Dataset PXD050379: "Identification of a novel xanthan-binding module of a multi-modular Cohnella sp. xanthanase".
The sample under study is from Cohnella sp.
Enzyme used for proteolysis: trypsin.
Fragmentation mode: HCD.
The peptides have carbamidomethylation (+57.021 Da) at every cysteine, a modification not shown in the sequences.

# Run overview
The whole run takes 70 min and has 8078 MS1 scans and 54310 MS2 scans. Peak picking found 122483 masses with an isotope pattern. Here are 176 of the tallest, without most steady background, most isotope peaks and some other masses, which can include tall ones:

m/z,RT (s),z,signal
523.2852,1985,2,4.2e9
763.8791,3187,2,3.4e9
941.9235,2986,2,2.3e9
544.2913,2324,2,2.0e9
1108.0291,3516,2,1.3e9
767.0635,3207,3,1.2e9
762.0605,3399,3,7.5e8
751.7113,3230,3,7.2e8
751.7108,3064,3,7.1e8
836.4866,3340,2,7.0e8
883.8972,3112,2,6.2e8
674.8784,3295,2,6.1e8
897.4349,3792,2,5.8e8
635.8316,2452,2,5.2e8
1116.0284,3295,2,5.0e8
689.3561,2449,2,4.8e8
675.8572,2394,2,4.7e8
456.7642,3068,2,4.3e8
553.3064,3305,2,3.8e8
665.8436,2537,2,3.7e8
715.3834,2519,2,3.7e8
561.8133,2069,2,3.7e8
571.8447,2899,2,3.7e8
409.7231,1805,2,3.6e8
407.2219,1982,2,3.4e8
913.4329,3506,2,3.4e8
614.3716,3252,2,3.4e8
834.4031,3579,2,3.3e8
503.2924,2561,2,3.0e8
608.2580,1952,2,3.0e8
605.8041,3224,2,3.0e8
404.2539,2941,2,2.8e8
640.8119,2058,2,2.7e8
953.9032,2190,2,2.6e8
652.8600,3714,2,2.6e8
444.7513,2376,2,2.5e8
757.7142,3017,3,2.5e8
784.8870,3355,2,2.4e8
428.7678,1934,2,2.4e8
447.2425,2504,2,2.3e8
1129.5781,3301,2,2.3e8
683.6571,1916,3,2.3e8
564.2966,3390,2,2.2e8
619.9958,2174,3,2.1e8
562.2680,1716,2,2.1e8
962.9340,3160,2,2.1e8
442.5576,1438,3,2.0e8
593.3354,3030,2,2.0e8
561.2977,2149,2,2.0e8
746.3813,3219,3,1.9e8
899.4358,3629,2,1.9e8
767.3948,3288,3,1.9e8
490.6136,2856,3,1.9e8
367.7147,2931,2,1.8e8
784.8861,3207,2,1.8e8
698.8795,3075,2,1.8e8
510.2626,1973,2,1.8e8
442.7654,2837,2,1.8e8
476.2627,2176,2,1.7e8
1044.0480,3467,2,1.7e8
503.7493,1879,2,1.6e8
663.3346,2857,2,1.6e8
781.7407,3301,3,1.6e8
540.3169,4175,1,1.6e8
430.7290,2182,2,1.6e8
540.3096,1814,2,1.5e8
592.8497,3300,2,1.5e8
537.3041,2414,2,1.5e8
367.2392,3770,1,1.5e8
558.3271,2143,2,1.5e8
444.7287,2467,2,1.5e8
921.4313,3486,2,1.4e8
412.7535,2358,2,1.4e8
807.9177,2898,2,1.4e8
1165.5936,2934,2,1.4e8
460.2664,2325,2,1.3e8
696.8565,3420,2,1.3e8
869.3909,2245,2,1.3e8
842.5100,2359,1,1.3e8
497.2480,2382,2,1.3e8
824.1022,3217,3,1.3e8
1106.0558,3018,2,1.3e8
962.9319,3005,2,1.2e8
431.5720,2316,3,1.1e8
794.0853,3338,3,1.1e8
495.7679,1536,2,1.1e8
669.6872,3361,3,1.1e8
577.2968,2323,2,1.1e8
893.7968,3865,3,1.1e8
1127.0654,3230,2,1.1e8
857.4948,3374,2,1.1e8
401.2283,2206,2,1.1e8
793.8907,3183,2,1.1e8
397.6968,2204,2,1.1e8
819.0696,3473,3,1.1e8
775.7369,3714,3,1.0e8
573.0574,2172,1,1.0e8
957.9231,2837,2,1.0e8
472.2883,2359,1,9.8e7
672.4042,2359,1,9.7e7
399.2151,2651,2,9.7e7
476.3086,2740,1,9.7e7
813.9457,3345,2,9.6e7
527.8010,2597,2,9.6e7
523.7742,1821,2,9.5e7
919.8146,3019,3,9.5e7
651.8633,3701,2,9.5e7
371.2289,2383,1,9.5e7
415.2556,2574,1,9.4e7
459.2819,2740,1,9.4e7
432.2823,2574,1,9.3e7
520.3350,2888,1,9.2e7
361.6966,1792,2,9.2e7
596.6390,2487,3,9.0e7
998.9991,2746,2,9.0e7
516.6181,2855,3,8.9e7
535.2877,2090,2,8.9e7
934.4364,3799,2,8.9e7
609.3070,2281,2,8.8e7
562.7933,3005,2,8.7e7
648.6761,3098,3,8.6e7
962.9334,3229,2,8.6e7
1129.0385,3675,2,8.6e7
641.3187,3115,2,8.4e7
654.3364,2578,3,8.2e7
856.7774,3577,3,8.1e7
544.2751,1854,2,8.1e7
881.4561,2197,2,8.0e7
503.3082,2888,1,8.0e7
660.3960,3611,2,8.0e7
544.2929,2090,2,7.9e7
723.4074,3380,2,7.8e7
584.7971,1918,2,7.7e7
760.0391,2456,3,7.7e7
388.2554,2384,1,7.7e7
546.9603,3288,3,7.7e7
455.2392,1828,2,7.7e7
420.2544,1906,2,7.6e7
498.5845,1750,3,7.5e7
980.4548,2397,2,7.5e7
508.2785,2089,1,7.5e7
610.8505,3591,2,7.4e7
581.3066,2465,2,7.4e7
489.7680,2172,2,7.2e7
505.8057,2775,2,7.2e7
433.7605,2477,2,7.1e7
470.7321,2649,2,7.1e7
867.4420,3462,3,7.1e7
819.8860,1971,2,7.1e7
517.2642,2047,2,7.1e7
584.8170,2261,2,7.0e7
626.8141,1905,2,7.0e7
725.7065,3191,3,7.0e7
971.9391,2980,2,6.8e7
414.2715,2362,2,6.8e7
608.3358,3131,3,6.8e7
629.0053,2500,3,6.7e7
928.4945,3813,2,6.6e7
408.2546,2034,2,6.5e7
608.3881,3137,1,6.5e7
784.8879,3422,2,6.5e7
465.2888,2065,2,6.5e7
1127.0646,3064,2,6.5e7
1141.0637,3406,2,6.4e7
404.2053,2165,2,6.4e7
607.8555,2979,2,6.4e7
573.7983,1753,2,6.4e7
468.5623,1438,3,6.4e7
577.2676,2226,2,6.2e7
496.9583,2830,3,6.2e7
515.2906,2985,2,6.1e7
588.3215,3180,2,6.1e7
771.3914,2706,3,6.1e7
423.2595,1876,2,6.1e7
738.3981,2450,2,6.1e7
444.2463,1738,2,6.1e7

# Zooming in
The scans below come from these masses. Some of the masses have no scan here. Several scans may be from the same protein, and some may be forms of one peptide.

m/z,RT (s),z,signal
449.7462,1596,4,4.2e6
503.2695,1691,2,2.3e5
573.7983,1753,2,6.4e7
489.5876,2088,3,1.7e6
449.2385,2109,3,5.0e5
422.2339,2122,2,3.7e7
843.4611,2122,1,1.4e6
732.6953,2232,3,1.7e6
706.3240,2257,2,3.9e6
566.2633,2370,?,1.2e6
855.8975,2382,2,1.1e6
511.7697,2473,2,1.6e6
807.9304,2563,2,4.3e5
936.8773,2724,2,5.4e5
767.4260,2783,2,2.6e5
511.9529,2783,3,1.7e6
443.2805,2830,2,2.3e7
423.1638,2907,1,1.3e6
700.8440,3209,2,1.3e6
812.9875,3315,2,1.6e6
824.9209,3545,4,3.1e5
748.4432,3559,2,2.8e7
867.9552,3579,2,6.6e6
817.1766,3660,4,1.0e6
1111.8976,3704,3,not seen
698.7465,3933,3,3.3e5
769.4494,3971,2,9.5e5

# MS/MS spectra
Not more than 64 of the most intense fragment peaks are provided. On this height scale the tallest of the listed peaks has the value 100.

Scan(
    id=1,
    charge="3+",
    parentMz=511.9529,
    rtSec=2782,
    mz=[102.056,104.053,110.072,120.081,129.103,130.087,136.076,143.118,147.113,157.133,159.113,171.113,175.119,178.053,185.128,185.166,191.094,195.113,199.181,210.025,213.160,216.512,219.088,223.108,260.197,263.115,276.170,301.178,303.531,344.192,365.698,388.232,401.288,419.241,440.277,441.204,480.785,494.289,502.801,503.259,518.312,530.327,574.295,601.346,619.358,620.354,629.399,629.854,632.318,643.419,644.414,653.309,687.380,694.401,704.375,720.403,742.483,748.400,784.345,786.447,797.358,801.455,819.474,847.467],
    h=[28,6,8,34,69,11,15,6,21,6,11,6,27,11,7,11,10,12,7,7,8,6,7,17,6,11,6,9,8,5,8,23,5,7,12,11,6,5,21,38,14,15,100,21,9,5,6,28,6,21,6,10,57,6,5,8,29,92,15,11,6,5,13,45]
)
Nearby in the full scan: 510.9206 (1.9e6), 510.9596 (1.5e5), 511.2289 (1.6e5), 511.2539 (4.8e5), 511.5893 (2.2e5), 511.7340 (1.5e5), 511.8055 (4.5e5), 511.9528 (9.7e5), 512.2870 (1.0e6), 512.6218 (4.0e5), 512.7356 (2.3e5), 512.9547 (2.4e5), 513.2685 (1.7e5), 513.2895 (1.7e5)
Annotation:
574.295 → y5
748.400 → b6
687.380 → y6
847.467 → b7
503.259 → y4
102.056 → immonium E
175.119 → y1
388.232 → y3
601.346 → b5-H2O
136.076 → immonium Y
518.312 → b4
819.474 → a7
786.447 → y7
185.166 → int(VI-CO)
619.358 → b5
301.178 → b5-H2O++
213.160 → int(VI)
365.698 → b6-H2O++
720.403 → a6
185.128 → int(IA)
419.241 → b3
157.133 → int(IA-CO)
480.785 → b8++
344.192 → y6++
Sequences that fit:
* RVYVTEVIADNVR - 0.99
Source protein: Single-stranded DNA-binding protein (ssb, A0ABT6TRK8, Cohnella hashimotonis)

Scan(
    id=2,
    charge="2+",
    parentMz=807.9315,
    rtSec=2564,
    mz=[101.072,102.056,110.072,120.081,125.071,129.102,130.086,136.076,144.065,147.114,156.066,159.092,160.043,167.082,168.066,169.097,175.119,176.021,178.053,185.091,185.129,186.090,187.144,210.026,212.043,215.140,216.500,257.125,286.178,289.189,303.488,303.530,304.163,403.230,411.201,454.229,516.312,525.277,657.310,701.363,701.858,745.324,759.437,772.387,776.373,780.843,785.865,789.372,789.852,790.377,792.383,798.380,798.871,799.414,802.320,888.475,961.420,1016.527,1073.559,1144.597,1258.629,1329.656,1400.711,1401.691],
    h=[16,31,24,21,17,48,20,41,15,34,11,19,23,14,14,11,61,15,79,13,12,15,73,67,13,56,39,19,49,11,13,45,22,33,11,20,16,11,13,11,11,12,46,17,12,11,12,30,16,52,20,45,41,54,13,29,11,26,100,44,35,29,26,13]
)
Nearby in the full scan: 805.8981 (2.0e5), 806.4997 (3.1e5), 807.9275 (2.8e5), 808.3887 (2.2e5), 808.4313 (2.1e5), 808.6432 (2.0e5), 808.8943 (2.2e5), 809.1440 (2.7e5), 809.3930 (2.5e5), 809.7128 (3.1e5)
Annotation:
1073.559 → y10
187.144 → a2
175.119 → y1
215.140 → b2
799.414 → parent-NH3++
286.178 → b3
759.437 → y7
1144.597 → y11
1258.629 → y12
403.230 → y3
102.056 → immonium E
888.475 → y8
1329.656 → y13
1016.527 → y9
1400.711 → y14
304.163 → y2
454.229 → b5-NH3
257.125 → int(AAN)
516.312 → y4
101.072 → immonium Q
186.090 → int(AN)
185.129 → int(IA)
525.277 → b6-NH3
Sequences that fit:
* TIAANAGQEGSVIVER - 0.99
Source protein: Chaperonin GroEL (groL, A0ABT6TC91, Cohnella hashimotonis)

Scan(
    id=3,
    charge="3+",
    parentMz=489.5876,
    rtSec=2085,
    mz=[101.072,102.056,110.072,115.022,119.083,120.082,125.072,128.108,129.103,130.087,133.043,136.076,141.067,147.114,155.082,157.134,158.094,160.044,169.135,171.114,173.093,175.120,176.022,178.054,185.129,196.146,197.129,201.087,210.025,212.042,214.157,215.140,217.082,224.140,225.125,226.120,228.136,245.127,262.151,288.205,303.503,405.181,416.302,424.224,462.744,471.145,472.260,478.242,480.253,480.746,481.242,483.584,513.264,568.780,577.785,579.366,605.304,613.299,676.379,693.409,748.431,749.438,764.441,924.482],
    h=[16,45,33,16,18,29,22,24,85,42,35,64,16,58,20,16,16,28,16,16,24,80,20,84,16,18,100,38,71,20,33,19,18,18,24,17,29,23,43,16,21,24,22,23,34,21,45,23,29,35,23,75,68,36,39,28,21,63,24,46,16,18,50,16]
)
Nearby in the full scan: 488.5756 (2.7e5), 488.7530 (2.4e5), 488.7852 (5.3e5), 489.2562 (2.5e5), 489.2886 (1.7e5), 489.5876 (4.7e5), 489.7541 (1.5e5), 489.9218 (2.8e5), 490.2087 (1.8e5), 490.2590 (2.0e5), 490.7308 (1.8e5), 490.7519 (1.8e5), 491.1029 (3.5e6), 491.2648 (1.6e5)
Annotation:
129.103 → y1-H2O
483.584 → parent-H2O+++
513.264 → y8++
136.076 → immonium Y
613.299 → y10++
147.114 → y1
764.441 → y6
693.409 → y5
102.056 → immonium E
130.087 → y1-NH3
577.785 → y9++
568.780 → y9-H2O++
133.043 → immonium C(cam)
462.744 → y7++
214.157 → a2
579.366 → y4
225.125 → b2-NH3
676.379 → y5-NH3
424.224 → b4-H2O
416.302 → y3
224.140 → b2-H2O
101.072 → a1
924.482 → y7
Sequences that fit:
* QLAETCANYLRK - 0.99
Source protein: Single-stranded DNA-binding protein (ssb, A0ABT6TRK8, Cohnella hashimotonis)

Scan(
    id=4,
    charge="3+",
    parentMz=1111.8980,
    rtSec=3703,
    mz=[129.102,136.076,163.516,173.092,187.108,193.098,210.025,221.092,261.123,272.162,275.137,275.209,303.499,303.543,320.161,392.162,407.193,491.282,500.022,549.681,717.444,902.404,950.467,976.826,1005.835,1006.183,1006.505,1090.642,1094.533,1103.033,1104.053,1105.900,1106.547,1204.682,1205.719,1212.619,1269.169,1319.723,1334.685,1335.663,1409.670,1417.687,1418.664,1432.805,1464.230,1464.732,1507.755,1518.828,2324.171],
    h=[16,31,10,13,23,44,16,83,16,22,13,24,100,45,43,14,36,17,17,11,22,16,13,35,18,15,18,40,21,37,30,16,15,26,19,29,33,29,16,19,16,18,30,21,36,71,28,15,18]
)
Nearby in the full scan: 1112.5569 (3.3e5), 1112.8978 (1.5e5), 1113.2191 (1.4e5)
Annotation:
221.092 → b2
1464.732 → y25++ isotope
193.098 → a2
320.161 → b3
1090.642 → y9
1464.230 → y25++
407.193 → b4
136.076 → immonium Y
1319.723 → y11
1507.755 → y26++
1204.682 → y10
275.209 → y2
187.108 → y3-NH3++
717.444 → y6
1432.805 → y12
491.282 → y4
129.102 → y1-H2O
1105.900 → parent-H2O+++
392.162 → int(PYM)
Sequences that fit:
* GYVSPYMITDTDKMEAVLDNPYILITDKK - 0.90
Source protein: Chaperonin GroEL (groL, A0ABT6TC91, Cohnella hashimotonis)

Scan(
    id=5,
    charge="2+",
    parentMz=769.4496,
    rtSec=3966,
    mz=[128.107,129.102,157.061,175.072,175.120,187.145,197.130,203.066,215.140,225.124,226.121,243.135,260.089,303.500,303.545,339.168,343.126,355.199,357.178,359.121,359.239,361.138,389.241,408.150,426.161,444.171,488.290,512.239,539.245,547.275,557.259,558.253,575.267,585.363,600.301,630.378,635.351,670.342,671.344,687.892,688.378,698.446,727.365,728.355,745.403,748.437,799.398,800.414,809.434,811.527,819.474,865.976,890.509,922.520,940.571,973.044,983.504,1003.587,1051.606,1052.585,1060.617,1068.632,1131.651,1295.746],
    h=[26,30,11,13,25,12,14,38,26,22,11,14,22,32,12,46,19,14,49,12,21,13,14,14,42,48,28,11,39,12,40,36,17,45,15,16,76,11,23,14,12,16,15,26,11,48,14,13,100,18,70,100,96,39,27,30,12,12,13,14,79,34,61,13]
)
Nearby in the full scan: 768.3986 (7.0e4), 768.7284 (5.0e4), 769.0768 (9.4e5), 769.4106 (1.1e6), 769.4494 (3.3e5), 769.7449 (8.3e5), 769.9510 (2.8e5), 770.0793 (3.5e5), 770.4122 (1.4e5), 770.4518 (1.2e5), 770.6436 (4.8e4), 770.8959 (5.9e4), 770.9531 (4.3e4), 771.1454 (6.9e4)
Annotation:
1131.651 → b10-H2O
357.178 → b3
339.168 → b3-H2O
585.363 → y5
1068.632 → y9
129.102 → y1-H2O
940.571 → y8
215.140 → a2
128.107 → a1
225.124 → b2-H2O
811.527 → y7
698.446 → y6
727.365 → b6
243.135 → b2
389.241 → y3
1051.606 → y9-NH3
Sequences that fit:
* [+42.0106]-ISNIQEILPVLEK - 0.80
Source protein: Chaperonin GroEL (groL, A0ABT6TC91, Cohnella hashimotonis), if the peptide is right

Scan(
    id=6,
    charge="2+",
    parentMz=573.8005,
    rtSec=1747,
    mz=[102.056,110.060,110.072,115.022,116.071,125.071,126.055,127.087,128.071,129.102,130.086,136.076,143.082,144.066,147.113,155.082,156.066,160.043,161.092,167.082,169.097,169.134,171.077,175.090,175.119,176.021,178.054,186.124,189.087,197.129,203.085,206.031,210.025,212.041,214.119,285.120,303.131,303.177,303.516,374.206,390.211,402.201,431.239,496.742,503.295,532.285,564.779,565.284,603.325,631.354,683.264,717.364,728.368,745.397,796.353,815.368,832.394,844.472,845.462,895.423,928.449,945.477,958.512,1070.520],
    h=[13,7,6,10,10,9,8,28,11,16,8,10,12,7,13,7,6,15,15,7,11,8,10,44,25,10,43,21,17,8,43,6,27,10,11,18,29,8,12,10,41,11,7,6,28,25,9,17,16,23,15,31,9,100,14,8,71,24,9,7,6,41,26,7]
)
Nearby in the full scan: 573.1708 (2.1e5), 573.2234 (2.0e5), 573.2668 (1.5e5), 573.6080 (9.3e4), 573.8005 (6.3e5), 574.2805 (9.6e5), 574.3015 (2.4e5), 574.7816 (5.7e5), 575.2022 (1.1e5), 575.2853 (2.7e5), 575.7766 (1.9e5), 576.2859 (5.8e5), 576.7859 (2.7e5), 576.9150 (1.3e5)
Annotation:
745.397 → y7
390.211 → y4
303.131 → b3
503.295 → y5
958.512 → y9
175.119 → y1
844.472 → y8
631.354 → y6
285.120 → b3-H2O
565.284 → parent-NH3++
189.087 → b2
161.092 → a2
402.201 → b4
374.206 → a4
171.077 → b2-H2O
728.368 → y7-NH3
Sequences that fit:
* STNVNQLGSAR - 0.99
Source protein: Chaperonin GroEL (groL, A0ABT6TC91, Cohnella hashimotonis)

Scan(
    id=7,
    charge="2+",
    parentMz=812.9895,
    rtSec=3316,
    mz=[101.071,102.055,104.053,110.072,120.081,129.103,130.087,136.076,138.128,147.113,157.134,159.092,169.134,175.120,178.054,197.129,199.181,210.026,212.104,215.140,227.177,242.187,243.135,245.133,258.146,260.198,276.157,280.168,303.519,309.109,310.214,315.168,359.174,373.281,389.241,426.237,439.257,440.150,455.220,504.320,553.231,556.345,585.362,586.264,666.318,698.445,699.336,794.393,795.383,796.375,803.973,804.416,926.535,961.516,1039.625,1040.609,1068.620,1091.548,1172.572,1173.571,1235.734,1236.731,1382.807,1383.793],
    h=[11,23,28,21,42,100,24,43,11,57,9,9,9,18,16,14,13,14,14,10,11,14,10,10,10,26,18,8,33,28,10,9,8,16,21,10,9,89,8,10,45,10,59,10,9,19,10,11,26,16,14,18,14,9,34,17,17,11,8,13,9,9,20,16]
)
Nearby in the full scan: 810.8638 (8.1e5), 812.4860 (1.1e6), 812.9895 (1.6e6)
Annotation:
129.103 → y1-H2O
585.362 → y5
147.113 → y1
1039.625 → b9
130.087 → y1-NH3
102.055 → immonium E
389.241 → y3
1382.807 → y12
698.445 → y6
276.157 → y2
1068.620 → y9
242.187 → b2
803.973 → parent-NH3++
926.535 → b8
101.071 → immonium Q
258.146 → y2-H2O
556.345 → b5
310.214 → int(LPV)
426.237 → b4-NH3
1236.731 → b11 isotope
439.257 → int(PVLE)
1235.734 → b11
315.168 → int(ISN)
Sequences that fit:
* KISNIQEILPVLEK isolated at M+1 - 0.99
Source protein: Chaperonin GroEL (groL, A0ABT6TC91, Cohnella hashimotonis)

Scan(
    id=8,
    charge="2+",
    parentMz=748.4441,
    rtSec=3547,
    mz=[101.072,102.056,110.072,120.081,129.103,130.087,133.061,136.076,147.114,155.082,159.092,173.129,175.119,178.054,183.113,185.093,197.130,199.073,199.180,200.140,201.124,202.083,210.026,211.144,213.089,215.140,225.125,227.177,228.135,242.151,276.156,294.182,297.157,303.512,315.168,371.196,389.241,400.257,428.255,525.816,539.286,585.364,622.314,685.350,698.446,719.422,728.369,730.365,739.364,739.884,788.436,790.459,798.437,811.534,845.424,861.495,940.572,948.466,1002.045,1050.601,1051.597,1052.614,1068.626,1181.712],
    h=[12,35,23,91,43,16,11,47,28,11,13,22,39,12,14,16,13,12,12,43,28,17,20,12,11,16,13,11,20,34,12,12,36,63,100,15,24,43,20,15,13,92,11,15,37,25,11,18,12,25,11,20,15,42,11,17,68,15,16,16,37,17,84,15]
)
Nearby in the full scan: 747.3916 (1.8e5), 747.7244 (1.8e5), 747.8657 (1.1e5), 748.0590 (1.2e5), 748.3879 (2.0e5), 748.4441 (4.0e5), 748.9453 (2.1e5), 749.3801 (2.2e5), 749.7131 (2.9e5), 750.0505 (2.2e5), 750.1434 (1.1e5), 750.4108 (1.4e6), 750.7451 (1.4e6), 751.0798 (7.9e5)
Annotation:
315.168 → b3
585.364 → y5
1068.626 → y9
940.572 → y8
129.103 → y1-H2O
400.257 → a4
200.140 → int(NI-CO)
811.534 → y7
1051.597 → y9-NH3
698.446 → y6
297.157 → b3-H2O
102.056 → immonium E
242.151 → int(IQ)
201.124 → b2
147.114 → y1
389.241 → y3
173.129 → a2
428.255 → b4
228.135 → int(NI)
202.083 → int(SN)
130.087 → y1-NH3
685.350 → b6
1181.712 → y10
371.196 → int(IQE)
525.816 → y9-H2O++
798.437 → b7
183.113 → b2-H2O
539.286 → b5-NH3
197.130 → int(PV)
211.144 → int(LP)
101.072 → immonium Q
199.180 → int(IL-CO)
276.156 → y2
227.177 → int(IL)
Sequences that fit:
* ISNIQEILPVLEK - 0.99
Source protein: Chaperonin GroEL (groL, A0ABT6TC91, Cohnella hashimotonis)

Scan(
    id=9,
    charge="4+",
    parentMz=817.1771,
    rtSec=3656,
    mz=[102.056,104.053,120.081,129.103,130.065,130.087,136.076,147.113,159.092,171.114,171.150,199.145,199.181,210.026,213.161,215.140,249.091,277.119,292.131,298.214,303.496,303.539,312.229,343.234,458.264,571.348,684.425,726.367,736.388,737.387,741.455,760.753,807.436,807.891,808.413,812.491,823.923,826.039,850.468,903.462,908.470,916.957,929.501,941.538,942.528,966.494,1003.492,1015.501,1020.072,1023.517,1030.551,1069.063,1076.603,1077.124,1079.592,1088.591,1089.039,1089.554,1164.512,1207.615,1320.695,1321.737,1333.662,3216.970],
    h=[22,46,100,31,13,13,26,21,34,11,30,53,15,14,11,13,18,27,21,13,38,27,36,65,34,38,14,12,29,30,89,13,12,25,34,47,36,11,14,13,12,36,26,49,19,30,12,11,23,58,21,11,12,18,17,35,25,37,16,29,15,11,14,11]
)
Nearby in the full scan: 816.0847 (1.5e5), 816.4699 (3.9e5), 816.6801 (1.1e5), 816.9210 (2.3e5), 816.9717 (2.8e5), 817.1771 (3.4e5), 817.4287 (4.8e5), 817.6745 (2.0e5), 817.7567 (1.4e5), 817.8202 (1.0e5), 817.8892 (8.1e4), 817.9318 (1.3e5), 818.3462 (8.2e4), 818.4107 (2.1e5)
Annotation:
120.081 → immonium F
741.455 → y7
343.234 → y3
1023.517 → b19++
941.538 → y9
812.491 → y8
104.053 → immonium M
571.348 → y5
916.957 → b17++
823.923 → b16++
1088.591 → y10
159.092 → immonium W
458.264 → y4
129.103 → y1-H2O
966.494 → b18++
277.119 → int(FE)
136.076 → immonium Y
1089.039 → b20++
102.056 → immonium E
147.113 → y1
1333.662 → y12
684.425 → y6
130.087 → y1-NH3
726.367 → b20+++
1015.501 → y19-H2O++
171.114 → int(GI)
Sequences that fit:
* LKKEEVGVGYNAATGEWVNMFEAGIIDPVK isolated at M+1 - 0.90
Source protein: Chaperonin GroEL (groL, A0ABT6TC91, Cohnella hashimotonis)

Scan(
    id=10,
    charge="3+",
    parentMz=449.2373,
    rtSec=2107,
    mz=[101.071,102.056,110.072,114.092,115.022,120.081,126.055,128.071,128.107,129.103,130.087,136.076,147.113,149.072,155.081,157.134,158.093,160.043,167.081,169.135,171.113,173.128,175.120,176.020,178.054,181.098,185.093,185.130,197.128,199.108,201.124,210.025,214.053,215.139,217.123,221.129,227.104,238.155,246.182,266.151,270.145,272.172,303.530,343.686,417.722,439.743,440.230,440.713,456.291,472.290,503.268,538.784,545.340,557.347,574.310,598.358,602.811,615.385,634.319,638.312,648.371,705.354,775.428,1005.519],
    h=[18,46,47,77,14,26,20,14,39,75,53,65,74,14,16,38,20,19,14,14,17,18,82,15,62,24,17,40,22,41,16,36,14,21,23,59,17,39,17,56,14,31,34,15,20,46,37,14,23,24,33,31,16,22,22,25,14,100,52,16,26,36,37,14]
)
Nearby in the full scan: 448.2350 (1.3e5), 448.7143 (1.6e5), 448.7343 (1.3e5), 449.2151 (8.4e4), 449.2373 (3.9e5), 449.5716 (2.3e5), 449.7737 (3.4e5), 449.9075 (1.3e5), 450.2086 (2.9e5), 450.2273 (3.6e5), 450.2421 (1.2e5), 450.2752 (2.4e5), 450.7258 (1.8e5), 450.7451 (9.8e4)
Annotation:
175.120 → y1
114.092 → a1
102.056 → immonium E
199.108 → b2
775.428 → y6
503.268 → y8++
538.784 → y9++
181.098 → b2-H2O
574.310 → y10++
158.093 → y1-NH3
171.113 → a2
545.340 → y4
270.145 → b3
602.811 → y11++
1005.519 → y8
Sequences that fit:
* [+42.0106]-VGAATETELKER - 0.80
Source protein: Chaperonin GroEL (groL, A0ABT6TC91, Cohnella hashimotonis), if the peptide is right

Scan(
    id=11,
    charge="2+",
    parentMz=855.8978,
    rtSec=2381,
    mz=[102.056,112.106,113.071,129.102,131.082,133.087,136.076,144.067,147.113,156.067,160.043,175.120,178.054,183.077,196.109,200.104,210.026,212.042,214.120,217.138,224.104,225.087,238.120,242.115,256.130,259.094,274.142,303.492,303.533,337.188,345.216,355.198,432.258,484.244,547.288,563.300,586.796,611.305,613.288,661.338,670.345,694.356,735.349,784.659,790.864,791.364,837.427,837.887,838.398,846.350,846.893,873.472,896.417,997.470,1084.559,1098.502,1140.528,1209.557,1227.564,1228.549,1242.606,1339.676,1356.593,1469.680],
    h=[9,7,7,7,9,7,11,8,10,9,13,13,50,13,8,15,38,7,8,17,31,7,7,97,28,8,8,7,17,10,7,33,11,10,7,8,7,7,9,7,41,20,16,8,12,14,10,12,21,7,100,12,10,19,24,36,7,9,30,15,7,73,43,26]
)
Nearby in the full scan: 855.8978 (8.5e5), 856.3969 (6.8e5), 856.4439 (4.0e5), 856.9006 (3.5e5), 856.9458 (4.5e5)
Annotation:
846.893 → parent-H2O++
242.115 → b2
1356.593 → y11
1098.502 → y9
355.198 → b3
224.104 → b2-H2O
1227.564 → y10
1469.680 → y12
694.356 → y5
997.470 → y8
735.349 → y12++
791.364 → y6-H2O
790.864 → y13-NH3++
432.258 → y3
896.417 → y7
337.188 → b3-H2O
147.113 → y1
484.244 → b4
1209.557 → y10-H2O
102.056 → immonium E
613.288 → b5
259.094 → int(EE)
214.120 → a2
547.288 → y4
225.087 → b2-NH3
129.102 → y1-H2O
Sequences that fit:
* [+42.0106]-AQIEETTSDFDREK - 0.55
Source protein: Chaperonin GroEL (groL, A0ABT6TC91, Cohnella hashimotonis), if the peptide is right

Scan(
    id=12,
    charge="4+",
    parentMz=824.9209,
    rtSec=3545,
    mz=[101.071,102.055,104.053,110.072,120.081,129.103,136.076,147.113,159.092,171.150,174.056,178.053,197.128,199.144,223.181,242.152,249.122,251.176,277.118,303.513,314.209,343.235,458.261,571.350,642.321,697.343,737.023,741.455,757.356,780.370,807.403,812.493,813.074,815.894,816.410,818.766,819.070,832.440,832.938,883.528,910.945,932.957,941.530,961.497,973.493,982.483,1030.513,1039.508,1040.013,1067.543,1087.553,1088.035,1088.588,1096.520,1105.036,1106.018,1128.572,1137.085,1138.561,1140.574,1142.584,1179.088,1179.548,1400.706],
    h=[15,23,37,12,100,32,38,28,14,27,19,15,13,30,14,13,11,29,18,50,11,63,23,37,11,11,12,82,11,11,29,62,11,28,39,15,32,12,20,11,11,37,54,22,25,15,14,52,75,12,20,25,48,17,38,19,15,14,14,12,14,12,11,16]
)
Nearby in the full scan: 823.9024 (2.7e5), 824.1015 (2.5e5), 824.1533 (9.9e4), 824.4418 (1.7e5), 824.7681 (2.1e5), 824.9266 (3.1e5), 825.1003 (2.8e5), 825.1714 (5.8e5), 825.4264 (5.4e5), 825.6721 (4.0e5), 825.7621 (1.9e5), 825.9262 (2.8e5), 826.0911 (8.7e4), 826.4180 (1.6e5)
Annotation:
120.081 → immonium F
741.455 → y7
1040.013 → b19++ isotope
343.235 → y3
812.493 → y8
941.530 → y9
1039.508 → b19++
1088.588 → y10
1105.036 → b20++
136.076 → immonium Y
104.053 → immonium M
571.350 → y5
932.957 → b17++
129.103 → y1-H2O
147.113 → y1
973.493 → b18-H2O++
102.055 → immonium E
458.261 → y4
277.118 → int(FE)
1096.520 → b20-NH3++
982.483 → b18++
159.092 → immonium W
1030.513 → b19-H2O++
197.128 → int(PV)
242.152 → int(AGI)
737.023 → b20+++
249.122 → int(FE-CO)
883.528 → b8
Sequences that fit:
* LKKEEVGVGYNAATGEW[+31.9898]VNMFEAGIIDPVK - 0.35
Source protein: Chaperonin GroEL (groL, A0ABT6TC91, Cohnella hashimotonis), if the peptide is right

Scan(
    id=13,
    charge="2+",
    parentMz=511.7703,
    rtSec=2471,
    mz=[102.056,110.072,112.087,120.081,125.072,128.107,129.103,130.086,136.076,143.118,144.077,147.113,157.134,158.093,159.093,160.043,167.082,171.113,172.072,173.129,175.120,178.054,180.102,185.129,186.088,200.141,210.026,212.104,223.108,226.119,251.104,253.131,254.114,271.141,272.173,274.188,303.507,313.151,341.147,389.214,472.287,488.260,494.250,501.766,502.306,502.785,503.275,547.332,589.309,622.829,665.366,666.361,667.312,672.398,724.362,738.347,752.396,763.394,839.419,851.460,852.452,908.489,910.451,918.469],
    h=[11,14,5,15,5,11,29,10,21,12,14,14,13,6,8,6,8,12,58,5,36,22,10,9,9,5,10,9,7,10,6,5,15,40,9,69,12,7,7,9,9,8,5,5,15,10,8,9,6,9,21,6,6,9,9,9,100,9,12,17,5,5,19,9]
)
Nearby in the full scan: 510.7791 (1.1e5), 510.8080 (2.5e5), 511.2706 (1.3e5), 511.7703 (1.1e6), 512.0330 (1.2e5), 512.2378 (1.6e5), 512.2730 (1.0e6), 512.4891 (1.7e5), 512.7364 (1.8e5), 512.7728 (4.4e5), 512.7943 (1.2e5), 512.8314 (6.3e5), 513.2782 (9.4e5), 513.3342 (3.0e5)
Annotation:
752.396 → y6
274.188 → y2
172.072 → b2
271.141 → b3
175.120 → y1
665.366 → y5
136.076 → immonium Y
851.460 → y7
254.114 → b3-NH3
502.306 → y4
144.077 → a2
389.214 → y3
223.108 → int(SY-CO)
341.147 → b4-NH3
251.104 → int(SY)
158.093 → y1-NH3
908.489 → y8
112.087 → immonium R-NH3
253.131 → b3-H2O
Sequences that fit:
* NGVSYIDVR - 0.99
Source protein: S41 family peptidase (KB449_11580, A0ABT6TI21, Cohnella hashimotonis)

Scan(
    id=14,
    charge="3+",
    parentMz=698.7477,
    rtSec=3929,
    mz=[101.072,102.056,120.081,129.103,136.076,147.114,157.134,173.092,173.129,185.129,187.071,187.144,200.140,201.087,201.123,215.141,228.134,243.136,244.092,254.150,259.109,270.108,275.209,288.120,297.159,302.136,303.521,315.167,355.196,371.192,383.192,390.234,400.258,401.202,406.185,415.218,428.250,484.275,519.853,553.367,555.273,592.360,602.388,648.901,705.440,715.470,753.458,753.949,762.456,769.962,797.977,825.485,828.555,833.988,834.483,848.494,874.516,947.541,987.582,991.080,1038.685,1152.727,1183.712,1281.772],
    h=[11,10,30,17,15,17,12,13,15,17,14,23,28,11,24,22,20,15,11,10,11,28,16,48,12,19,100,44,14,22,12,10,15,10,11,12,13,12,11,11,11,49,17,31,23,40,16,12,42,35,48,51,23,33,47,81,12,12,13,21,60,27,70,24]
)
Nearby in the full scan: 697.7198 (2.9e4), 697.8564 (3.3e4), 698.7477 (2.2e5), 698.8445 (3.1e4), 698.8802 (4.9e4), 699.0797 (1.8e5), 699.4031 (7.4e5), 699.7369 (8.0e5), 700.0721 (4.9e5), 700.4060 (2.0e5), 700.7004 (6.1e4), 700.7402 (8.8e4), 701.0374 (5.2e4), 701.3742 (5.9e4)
Against scan 8, this peptide measures about 598.35 Da heavier. Recurring here: that scan's b2, b3, b4 and y1. Shifted by that mass: scan 8's y2 to 874.516 (y8 here), y3 to 987.582 (y9 here), y5 to 1183.712 (y11 here).
Annotation:
1183.712 → y11
825.485 → y15-NH3++
592.360 → y11++
834.483 → y15++ isotope
315.167 → b3
769.962 → y14++
833.988 → y15++
648.901 → y12++
201.123 → b2
705.440 → y13++
371.192 → int(IQE)
991.080 → y18++
147.114 → y1
129.103 → y1-H2O
173.129 → a2
400.258 → a4
987.582 → y9
428.250 → b4
484.275 → int(IQEI)
947.541 → y17++
297.159 → b3-H2O
874.516 → y8
101.072 → immonium Q
102.056 → immonium E
Sequences that fit:
* ISNIQEILPVLEKVVQSGK - 0.99
Source protein: Chaperonin GroEL (groL, A0ABT6TC91, Cohnella hashimotonis)

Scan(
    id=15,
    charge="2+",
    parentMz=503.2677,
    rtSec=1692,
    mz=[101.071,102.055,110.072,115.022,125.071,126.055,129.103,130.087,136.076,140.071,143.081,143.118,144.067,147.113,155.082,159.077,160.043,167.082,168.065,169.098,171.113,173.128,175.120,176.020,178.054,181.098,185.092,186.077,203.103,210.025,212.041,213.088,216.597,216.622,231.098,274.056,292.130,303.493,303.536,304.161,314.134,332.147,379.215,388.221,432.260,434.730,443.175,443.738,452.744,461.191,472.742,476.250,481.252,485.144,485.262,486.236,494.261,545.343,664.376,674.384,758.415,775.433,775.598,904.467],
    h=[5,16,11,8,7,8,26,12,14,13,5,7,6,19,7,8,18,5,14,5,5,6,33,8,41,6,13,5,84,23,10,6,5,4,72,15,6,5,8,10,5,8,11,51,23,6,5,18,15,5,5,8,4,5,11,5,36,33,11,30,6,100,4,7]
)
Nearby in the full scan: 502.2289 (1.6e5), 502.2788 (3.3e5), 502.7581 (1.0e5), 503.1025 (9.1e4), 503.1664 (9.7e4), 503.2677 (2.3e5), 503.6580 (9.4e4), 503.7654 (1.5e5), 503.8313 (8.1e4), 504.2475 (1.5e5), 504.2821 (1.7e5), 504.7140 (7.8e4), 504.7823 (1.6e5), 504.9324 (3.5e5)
Annotation:
775.433 → y6
203.103 → a2
231.098 → b2
388.221 → y6++
494.261 → parent-H2O++
545.343 → y4
175.120 → y1
674.384 → y5
432.260 → y3
443.738 → y7-H2O++
102.055 → immonium E
452.744 → y7++
379.215 → y6-H2O++
304.161 → y2
332.147 → b3
904.467 → y7
213.088 → b2-H2O
758.415 → y6-NH3
314.134 → b3-H2O
461.191 → b4
443.175 → b4-H2O
Sequences that fit:
* TETELKER - 0.99
Source protein: Chaperonin GroEL (groL, A0ABT6TC91, Cohnella hashimotonis)

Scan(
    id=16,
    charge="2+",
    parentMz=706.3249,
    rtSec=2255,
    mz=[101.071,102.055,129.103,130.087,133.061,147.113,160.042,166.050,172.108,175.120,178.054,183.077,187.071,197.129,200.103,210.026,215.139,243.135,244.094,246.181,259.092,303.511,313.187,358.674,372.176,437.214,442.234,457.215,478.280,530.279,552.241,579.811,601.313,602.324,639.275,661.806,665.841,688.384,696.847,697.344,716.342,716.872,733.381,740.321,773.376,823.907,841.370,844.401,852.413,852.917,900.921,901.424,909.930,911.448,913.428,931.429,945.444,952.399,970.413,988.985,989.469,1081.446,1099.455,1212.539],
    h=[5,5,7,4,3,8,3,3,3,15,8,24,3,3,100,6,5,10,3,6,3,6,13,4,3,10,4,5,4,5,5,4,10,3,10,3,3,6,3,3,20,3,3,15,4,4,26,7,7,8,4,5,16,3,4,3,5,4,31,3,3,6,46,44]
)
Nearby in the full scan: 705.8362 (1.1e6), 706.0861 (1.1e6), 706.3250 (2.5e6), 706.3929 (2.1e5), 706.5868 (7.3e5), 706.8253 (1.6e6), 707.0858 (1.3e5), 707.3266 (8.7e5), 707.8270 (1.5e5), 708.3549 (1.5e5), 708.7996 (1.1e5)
Annotation:
200.103 → b2
1099.455 → y9
1212.539 → y10
970.413 → y8
841.370 → y7
183.077 → b2-NH3
740.321 → y6
175.120 → y1
313.187 → b3
639.275 → y5
437.214 → y3
243.135 → int(IE)
1081.446 → y9-H2O
101.071 → immonium Q
215.139 → int(IE-CO)
552.241 → y4
102.055 → immonium E
952.399 → y8-H2O
442.234 → b4
773.376 → b7
259.092 → int(EE)
372.176 → int(IEE)
172.108 → a2
Sequences that fit:
* AQIEETTSDFDR - 0.99
Source protein: Chaperonin GroEL (groL, A0ABT6TC91, Cohnella hashimotonis)

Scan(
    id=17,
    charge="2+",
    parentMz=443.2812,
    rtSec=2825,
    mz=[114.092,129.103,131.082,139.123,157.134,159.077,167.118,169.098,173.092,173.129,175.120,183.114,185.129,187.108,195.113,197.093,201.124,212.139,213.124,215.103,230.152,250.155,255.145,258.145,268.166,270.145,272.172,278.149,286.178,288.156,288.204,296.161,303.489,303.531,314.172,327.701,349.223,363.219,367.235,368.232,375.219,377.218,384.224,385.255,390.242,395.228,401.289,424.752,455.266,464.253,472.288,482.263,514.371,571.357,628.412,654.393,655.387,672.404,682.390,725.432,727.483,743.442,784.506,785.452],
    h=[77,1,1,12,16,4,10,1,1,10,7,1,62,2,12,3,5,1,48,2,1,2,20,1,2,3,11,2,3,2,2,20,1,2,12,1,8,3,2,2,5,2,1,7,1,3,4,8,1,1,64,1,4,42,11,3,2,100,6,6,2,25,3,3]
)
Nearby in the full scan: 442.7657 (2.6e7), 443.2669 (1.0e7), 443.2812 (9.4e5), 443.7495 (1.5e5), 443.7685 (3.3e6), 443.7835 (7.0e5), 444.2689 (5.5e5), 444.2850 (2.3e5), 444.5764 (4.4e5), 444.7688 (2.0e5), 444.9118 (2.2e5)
Annotation:
628.412 → y5
175.120 → y1
401.289 → y3
514.371 → y4
159.077 → b2
784.506 → y7
727.483 → y6
288.204 → y2
230.152 → a3
258.145 → b3
131.082 → a2
Sequences that fit:
* TGVNIILR - 0.90
Source protein: Chaperonin GroEL (groL, A0ABT6TC91, Cohnella hashimotonis)

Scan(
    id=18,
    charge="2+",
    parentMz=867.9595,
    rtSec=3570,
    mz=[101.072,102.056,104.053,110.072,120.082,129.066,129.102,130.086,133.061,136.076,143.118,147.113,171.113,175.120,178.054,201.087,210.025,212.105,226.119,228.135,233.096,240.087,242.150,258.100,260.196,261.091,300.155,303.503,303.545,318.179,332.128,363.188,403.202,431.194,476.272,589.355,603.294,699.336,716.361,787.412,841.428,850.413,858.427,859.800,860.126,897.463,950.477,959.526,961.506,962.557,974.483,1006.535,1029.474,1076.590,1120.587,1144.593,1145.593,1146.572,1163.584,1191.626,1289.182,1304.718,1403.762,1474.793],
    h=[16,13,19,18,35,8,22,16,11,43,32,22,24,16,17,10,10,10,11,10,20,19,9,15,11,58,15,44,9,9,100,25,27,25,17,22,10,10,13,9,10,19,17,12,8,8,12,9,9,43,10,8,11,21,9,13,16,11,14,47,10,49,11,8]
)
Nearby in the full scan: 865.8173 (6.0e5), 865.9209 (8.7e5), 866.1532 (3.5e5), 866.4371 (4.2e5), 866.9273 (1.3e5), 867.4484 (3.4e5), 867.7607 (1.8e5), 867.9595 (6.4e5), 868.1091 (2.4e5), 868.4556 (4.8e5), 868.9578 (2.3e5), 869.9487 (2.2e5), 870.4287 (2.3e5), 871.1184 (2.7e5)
Annotation:
332.128 → b3
261.091 → b2
1304.718 → y11
1191.626 → y10
962.557 → y8
136.076 → immonium Y
143.118 → int(AV-CO)
403.202 → a4
363.188 → y3
431.194 → b4
171.113 → int(AV)
129.102 → y1-H2O
147.113 → y1
589.355 → y5
1076.590 → y9
233.096 → a2
104.053 → immonium M
476.272 → y4
130.086 → y1-NH3
300.155 → int(EAV)
102.056 → immonium E
1403.762 → y12
212.105 → int(NP)
201.087 → int(EA)
Sequences that fit:
* MEAVLDNPYILITDK - 0.99
Source protein: Chaperonin GroEL (groL, A0ABT6TC91, Cohnella hashimotonis)

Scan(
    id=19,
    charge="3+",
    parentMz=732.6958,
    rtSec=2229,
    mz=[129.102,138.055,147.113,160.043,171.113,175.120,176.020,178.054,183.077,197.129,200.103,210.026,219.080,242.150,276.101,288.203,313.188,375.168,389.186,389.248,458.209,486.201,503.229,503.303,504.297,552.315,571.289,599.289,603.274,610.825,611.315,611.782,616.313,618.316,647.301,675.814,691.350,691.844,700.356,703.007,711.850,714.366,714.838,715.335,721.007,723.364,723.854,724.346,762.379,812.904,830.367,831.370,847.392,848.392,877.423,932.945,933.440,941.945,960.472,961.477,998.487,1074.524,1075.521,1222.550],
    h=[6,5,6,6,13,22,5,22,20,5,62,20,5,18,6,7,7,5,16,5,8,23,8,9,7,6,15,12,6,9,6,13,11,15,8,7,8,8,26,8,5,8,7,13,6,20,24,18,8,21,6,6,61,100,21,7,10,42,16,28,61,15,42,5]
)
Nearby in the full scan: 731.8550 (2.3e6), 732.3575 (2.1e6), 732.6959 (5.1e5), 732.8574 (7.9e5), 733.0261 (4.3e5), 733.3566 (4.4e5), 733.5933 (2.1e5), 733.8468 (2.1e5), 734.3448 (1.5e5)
Annotation:
200.103 → b2
998.487 → y16++
941.945 → y15++
175.120 → y1
812.904 → y13++
877.423 → y14++
183.077 → b2-NH3
933.440 → y15-NH3++
610.825 → y9++
762.379 → y12++
932.945 → y15-H2O++
313.188 → b3
711.850 → y11++
Sequences that fit:
* AQIEETTSDFDREKLQER isolated at M+1 - 0.90
Source protein: Chaperonin GroEL (groL, A0ABT6TC91, Cohnella hashimotonis)

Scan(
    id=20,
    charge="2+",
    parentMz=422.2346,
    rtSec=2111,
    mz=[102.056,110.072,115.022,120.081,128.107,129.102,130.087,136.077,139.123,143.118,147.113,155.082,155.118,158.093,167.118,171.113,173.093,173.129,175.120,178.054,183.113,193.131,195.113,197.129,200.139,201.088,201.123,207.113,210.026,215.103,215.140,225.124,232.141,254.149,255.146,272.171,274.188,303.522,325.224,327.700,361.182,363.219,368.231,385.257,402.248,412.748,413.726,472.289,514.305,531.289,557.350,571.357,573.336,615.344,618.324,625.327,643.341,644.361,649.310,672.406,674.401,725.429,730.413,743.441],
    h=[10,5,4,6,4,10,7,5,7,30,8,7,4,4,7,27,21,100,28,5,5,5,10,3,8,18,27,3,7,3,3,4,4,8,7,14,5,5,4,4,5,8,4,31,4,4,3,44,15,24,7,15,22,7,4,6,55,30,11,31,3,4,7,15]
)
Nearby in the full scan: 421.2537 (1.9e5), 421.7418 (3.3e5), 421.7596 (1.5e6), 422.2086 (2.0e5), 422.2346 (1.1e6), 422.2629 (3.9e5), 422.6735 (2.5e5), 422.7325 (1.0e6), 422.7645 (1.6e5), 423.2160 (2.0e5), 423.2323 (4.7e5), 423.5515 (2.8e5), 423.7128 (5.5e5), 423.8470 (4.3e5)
Annotation:
173.129 → a2
643.341 → y5
385.257 → y3
175.120 → y1
201.123 → b2
514.305 → y4
102.056 → immonium E
625.327 → y5-H2O
183.113 → b2-H2O
368.231 → y3-NH3
158.093 → y1-NH3
413.726 → parent-NH3++
Sequences that fit:
* SLEEPIR - 0.90
Source protein: Chaperonin GroEL (groL, A0ABT6TC91, Cohnella hashimotonis)

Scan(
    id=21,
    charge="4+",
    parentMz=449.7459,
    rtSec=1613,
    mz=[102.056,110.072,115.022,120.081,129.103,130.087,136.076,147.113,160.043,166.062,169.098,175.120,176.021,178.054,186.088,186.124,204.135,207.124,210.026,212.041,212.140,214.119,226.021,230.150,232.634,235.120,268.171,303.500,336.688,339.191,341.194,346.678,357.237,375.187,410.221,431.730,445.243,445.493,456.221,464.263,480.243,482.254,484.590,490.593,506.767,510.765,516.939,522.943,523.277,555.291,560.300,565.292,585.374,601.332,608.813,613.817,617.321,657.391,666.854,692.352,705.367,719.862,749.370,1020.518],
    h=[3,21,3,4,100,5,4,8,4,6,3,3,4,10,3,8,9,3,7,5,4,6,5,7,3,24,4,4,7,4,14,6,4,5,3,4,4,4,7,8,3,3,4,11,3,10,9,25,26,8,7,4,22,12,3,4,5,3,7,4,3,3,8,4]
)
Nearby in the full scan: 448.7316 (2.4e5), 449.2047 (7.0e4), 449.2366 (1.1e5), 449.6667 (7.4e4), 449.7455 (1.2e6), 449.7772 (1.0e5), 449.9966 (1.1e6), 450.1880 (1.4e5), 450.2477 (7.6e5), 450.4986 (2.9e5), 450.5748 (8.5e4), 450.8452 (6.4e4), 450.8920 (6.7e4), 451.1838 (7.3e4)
Annotation:
129.103 → y1-H2O
510.765 → b10++
204.135 → y2
749.370 → b7
186.124 → y2-H2O
147.113 → y1
346.678 → b6++
130.087 → y1-NH3
375.187 → b7++
445.243 → parent-H2O++++
692.352 → b6
1020.518 → b10
445.493 → parent-H2O++++ isotope
431.730 → b8++
482.254 → b9++
Sequences that fit:
* KMM[+15.9949]TALGLTGLSLMAGGK - 0.55
* KM[+15.9949]MTALGLTGLSLMAGGK - 0.30
Source protein: Uncharacterized protein (DFP98_104106, A0A3D9KFW9, Cohnella phaseoli)

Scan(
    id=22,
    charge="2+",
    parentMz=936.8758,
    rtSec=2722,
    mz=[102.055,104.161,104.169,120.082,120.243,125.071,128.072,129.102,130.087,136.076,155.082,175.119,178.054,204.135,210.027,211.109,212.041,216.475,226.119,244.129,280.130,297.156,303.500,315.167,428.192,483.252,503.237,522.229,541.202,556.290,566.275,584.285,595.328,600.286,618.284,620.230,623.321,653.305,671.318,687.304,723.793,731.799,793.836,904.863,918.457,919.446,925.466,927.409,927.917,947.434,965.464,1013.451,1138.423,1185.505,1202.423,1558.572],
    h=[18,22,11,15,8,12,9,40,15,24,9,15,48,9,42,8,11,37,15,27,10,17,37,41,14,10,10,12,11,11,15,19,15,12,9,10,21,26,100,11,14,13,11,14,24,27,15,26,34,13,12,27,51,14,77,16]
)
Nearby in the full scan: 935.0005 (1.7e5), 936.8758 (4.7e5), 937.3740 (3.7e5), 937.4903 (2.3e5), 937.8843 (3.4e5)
Annotation:
671.318 → b7
1202.423 → y13
1138.423 → y13-CH4SO
315.167 → b3
244.129 → b2
1013.451 → b11
653.305 → b7-H2O
297.156 → b3-H2O
1558.572 → y17
226.119 → b2-H2O
120.082 → immonium F
723.793 → b16++
1185.505 → b13
541.202 → y6
280.130 → y3
483.252 → b5
Sequences that fit:
* DKAPAGMPGGMGDM[+15.9949]GGM[+15.9949]GGF - 0.90
Source protein: Chaperonin GroEL (groL, A0ABT6TC91, Cohnella hashimotonis)

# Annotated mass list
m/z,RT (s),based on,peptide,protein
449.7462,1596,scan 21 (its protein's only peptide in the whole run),KMM[+15.9949]TALGLTGLSLMAGGK (site uncertain),Uncharacterized protein (A0A3D9KFW9) (rests on one peptide)
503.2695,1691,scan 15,TETELKER,groL
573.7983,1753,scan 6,STNVNQLGSAR,groL
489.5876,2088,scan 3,QLAETCANYLRK,ssb
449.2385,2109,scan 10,[+42.0106]-VGAATETELKER (uncertain),"groL, if the peptide is right"
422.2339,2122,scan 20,SLEEPIR,groL
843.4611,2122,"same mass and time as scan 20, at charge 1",SLEEPIR,groL
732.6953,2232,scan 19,AQIEETTSDFDREKLQER isolated at M+1,groL
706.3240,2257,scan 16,AQIEETTSDFDR,groL
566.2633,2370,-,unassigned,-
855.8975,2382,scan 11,[+42.0106]-AQIEETTSDFDREK (uncertain),"groL, if the peptide is right"
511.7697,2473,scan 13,NGVSYIDVR,S41 family peptidase (A0ABT6TI21)
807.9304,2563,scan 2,TIAANAGQEGSVIVER,groL
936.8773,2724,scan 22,DKAPAGMPGGMGDM[+15.9949]GGM[+15.9949]GGF,groL
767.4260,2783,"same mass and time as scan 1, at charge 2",RVYVTEVIADNVR,ssb
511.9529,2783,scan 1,RVYVTEVIADNVR,ssb
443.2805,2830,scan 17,TGVNIILR,groL
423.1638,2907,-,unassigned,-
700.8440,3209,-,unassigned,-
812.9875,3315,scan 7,KISNIQEILPVLEK isolated at M+1,groL
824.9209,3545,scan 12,LKKEEVGVGYNAATGEW[+31.9898]VNMFEAGIIDPVK (only a guess),"groL, if the peptide is right"
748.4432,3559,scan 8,ISNIQEILPVLEK,groL
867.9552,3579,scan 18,MEAVLDNPYILITDK,groL
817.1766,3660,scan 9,LKKEEVGVGYNAATGEWVNMFEAGIIDPVK isolated at M+1,groL
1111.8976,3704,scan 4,GYVSPYMITDTDKMEAVLDNPYILITDKK,groL
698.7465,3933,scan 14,ISNIQEILPVLEKVVQSGK,groL
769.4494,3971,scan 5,[+42.0106]-ISNIQEILPVLEK (uncertain),"groL, if the peptide is right"

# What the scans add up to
- Scans 1 and 3: 2 peptides of Single-stranded DNA-binding protein (ssb, A0ABT6TRK8, Cohnella hashimotonis). These scans cover residues 60-71 and 93-105 of its 183 residues.
- Scans 2, 4, 6, 7, 8, 9, 14, 15, 16, 17, 18, 19, 20 and 22: 14 peptides of Chaperonin GroEL (groL, A0ABT6TC91, Cohnella hashimotonis). These scans cover residues 196-243, 309-319, 349-366, 383-390, 435-495 and 525-544 of its 544 residues. Scans 5, 10, 11 and 12 may belong here too.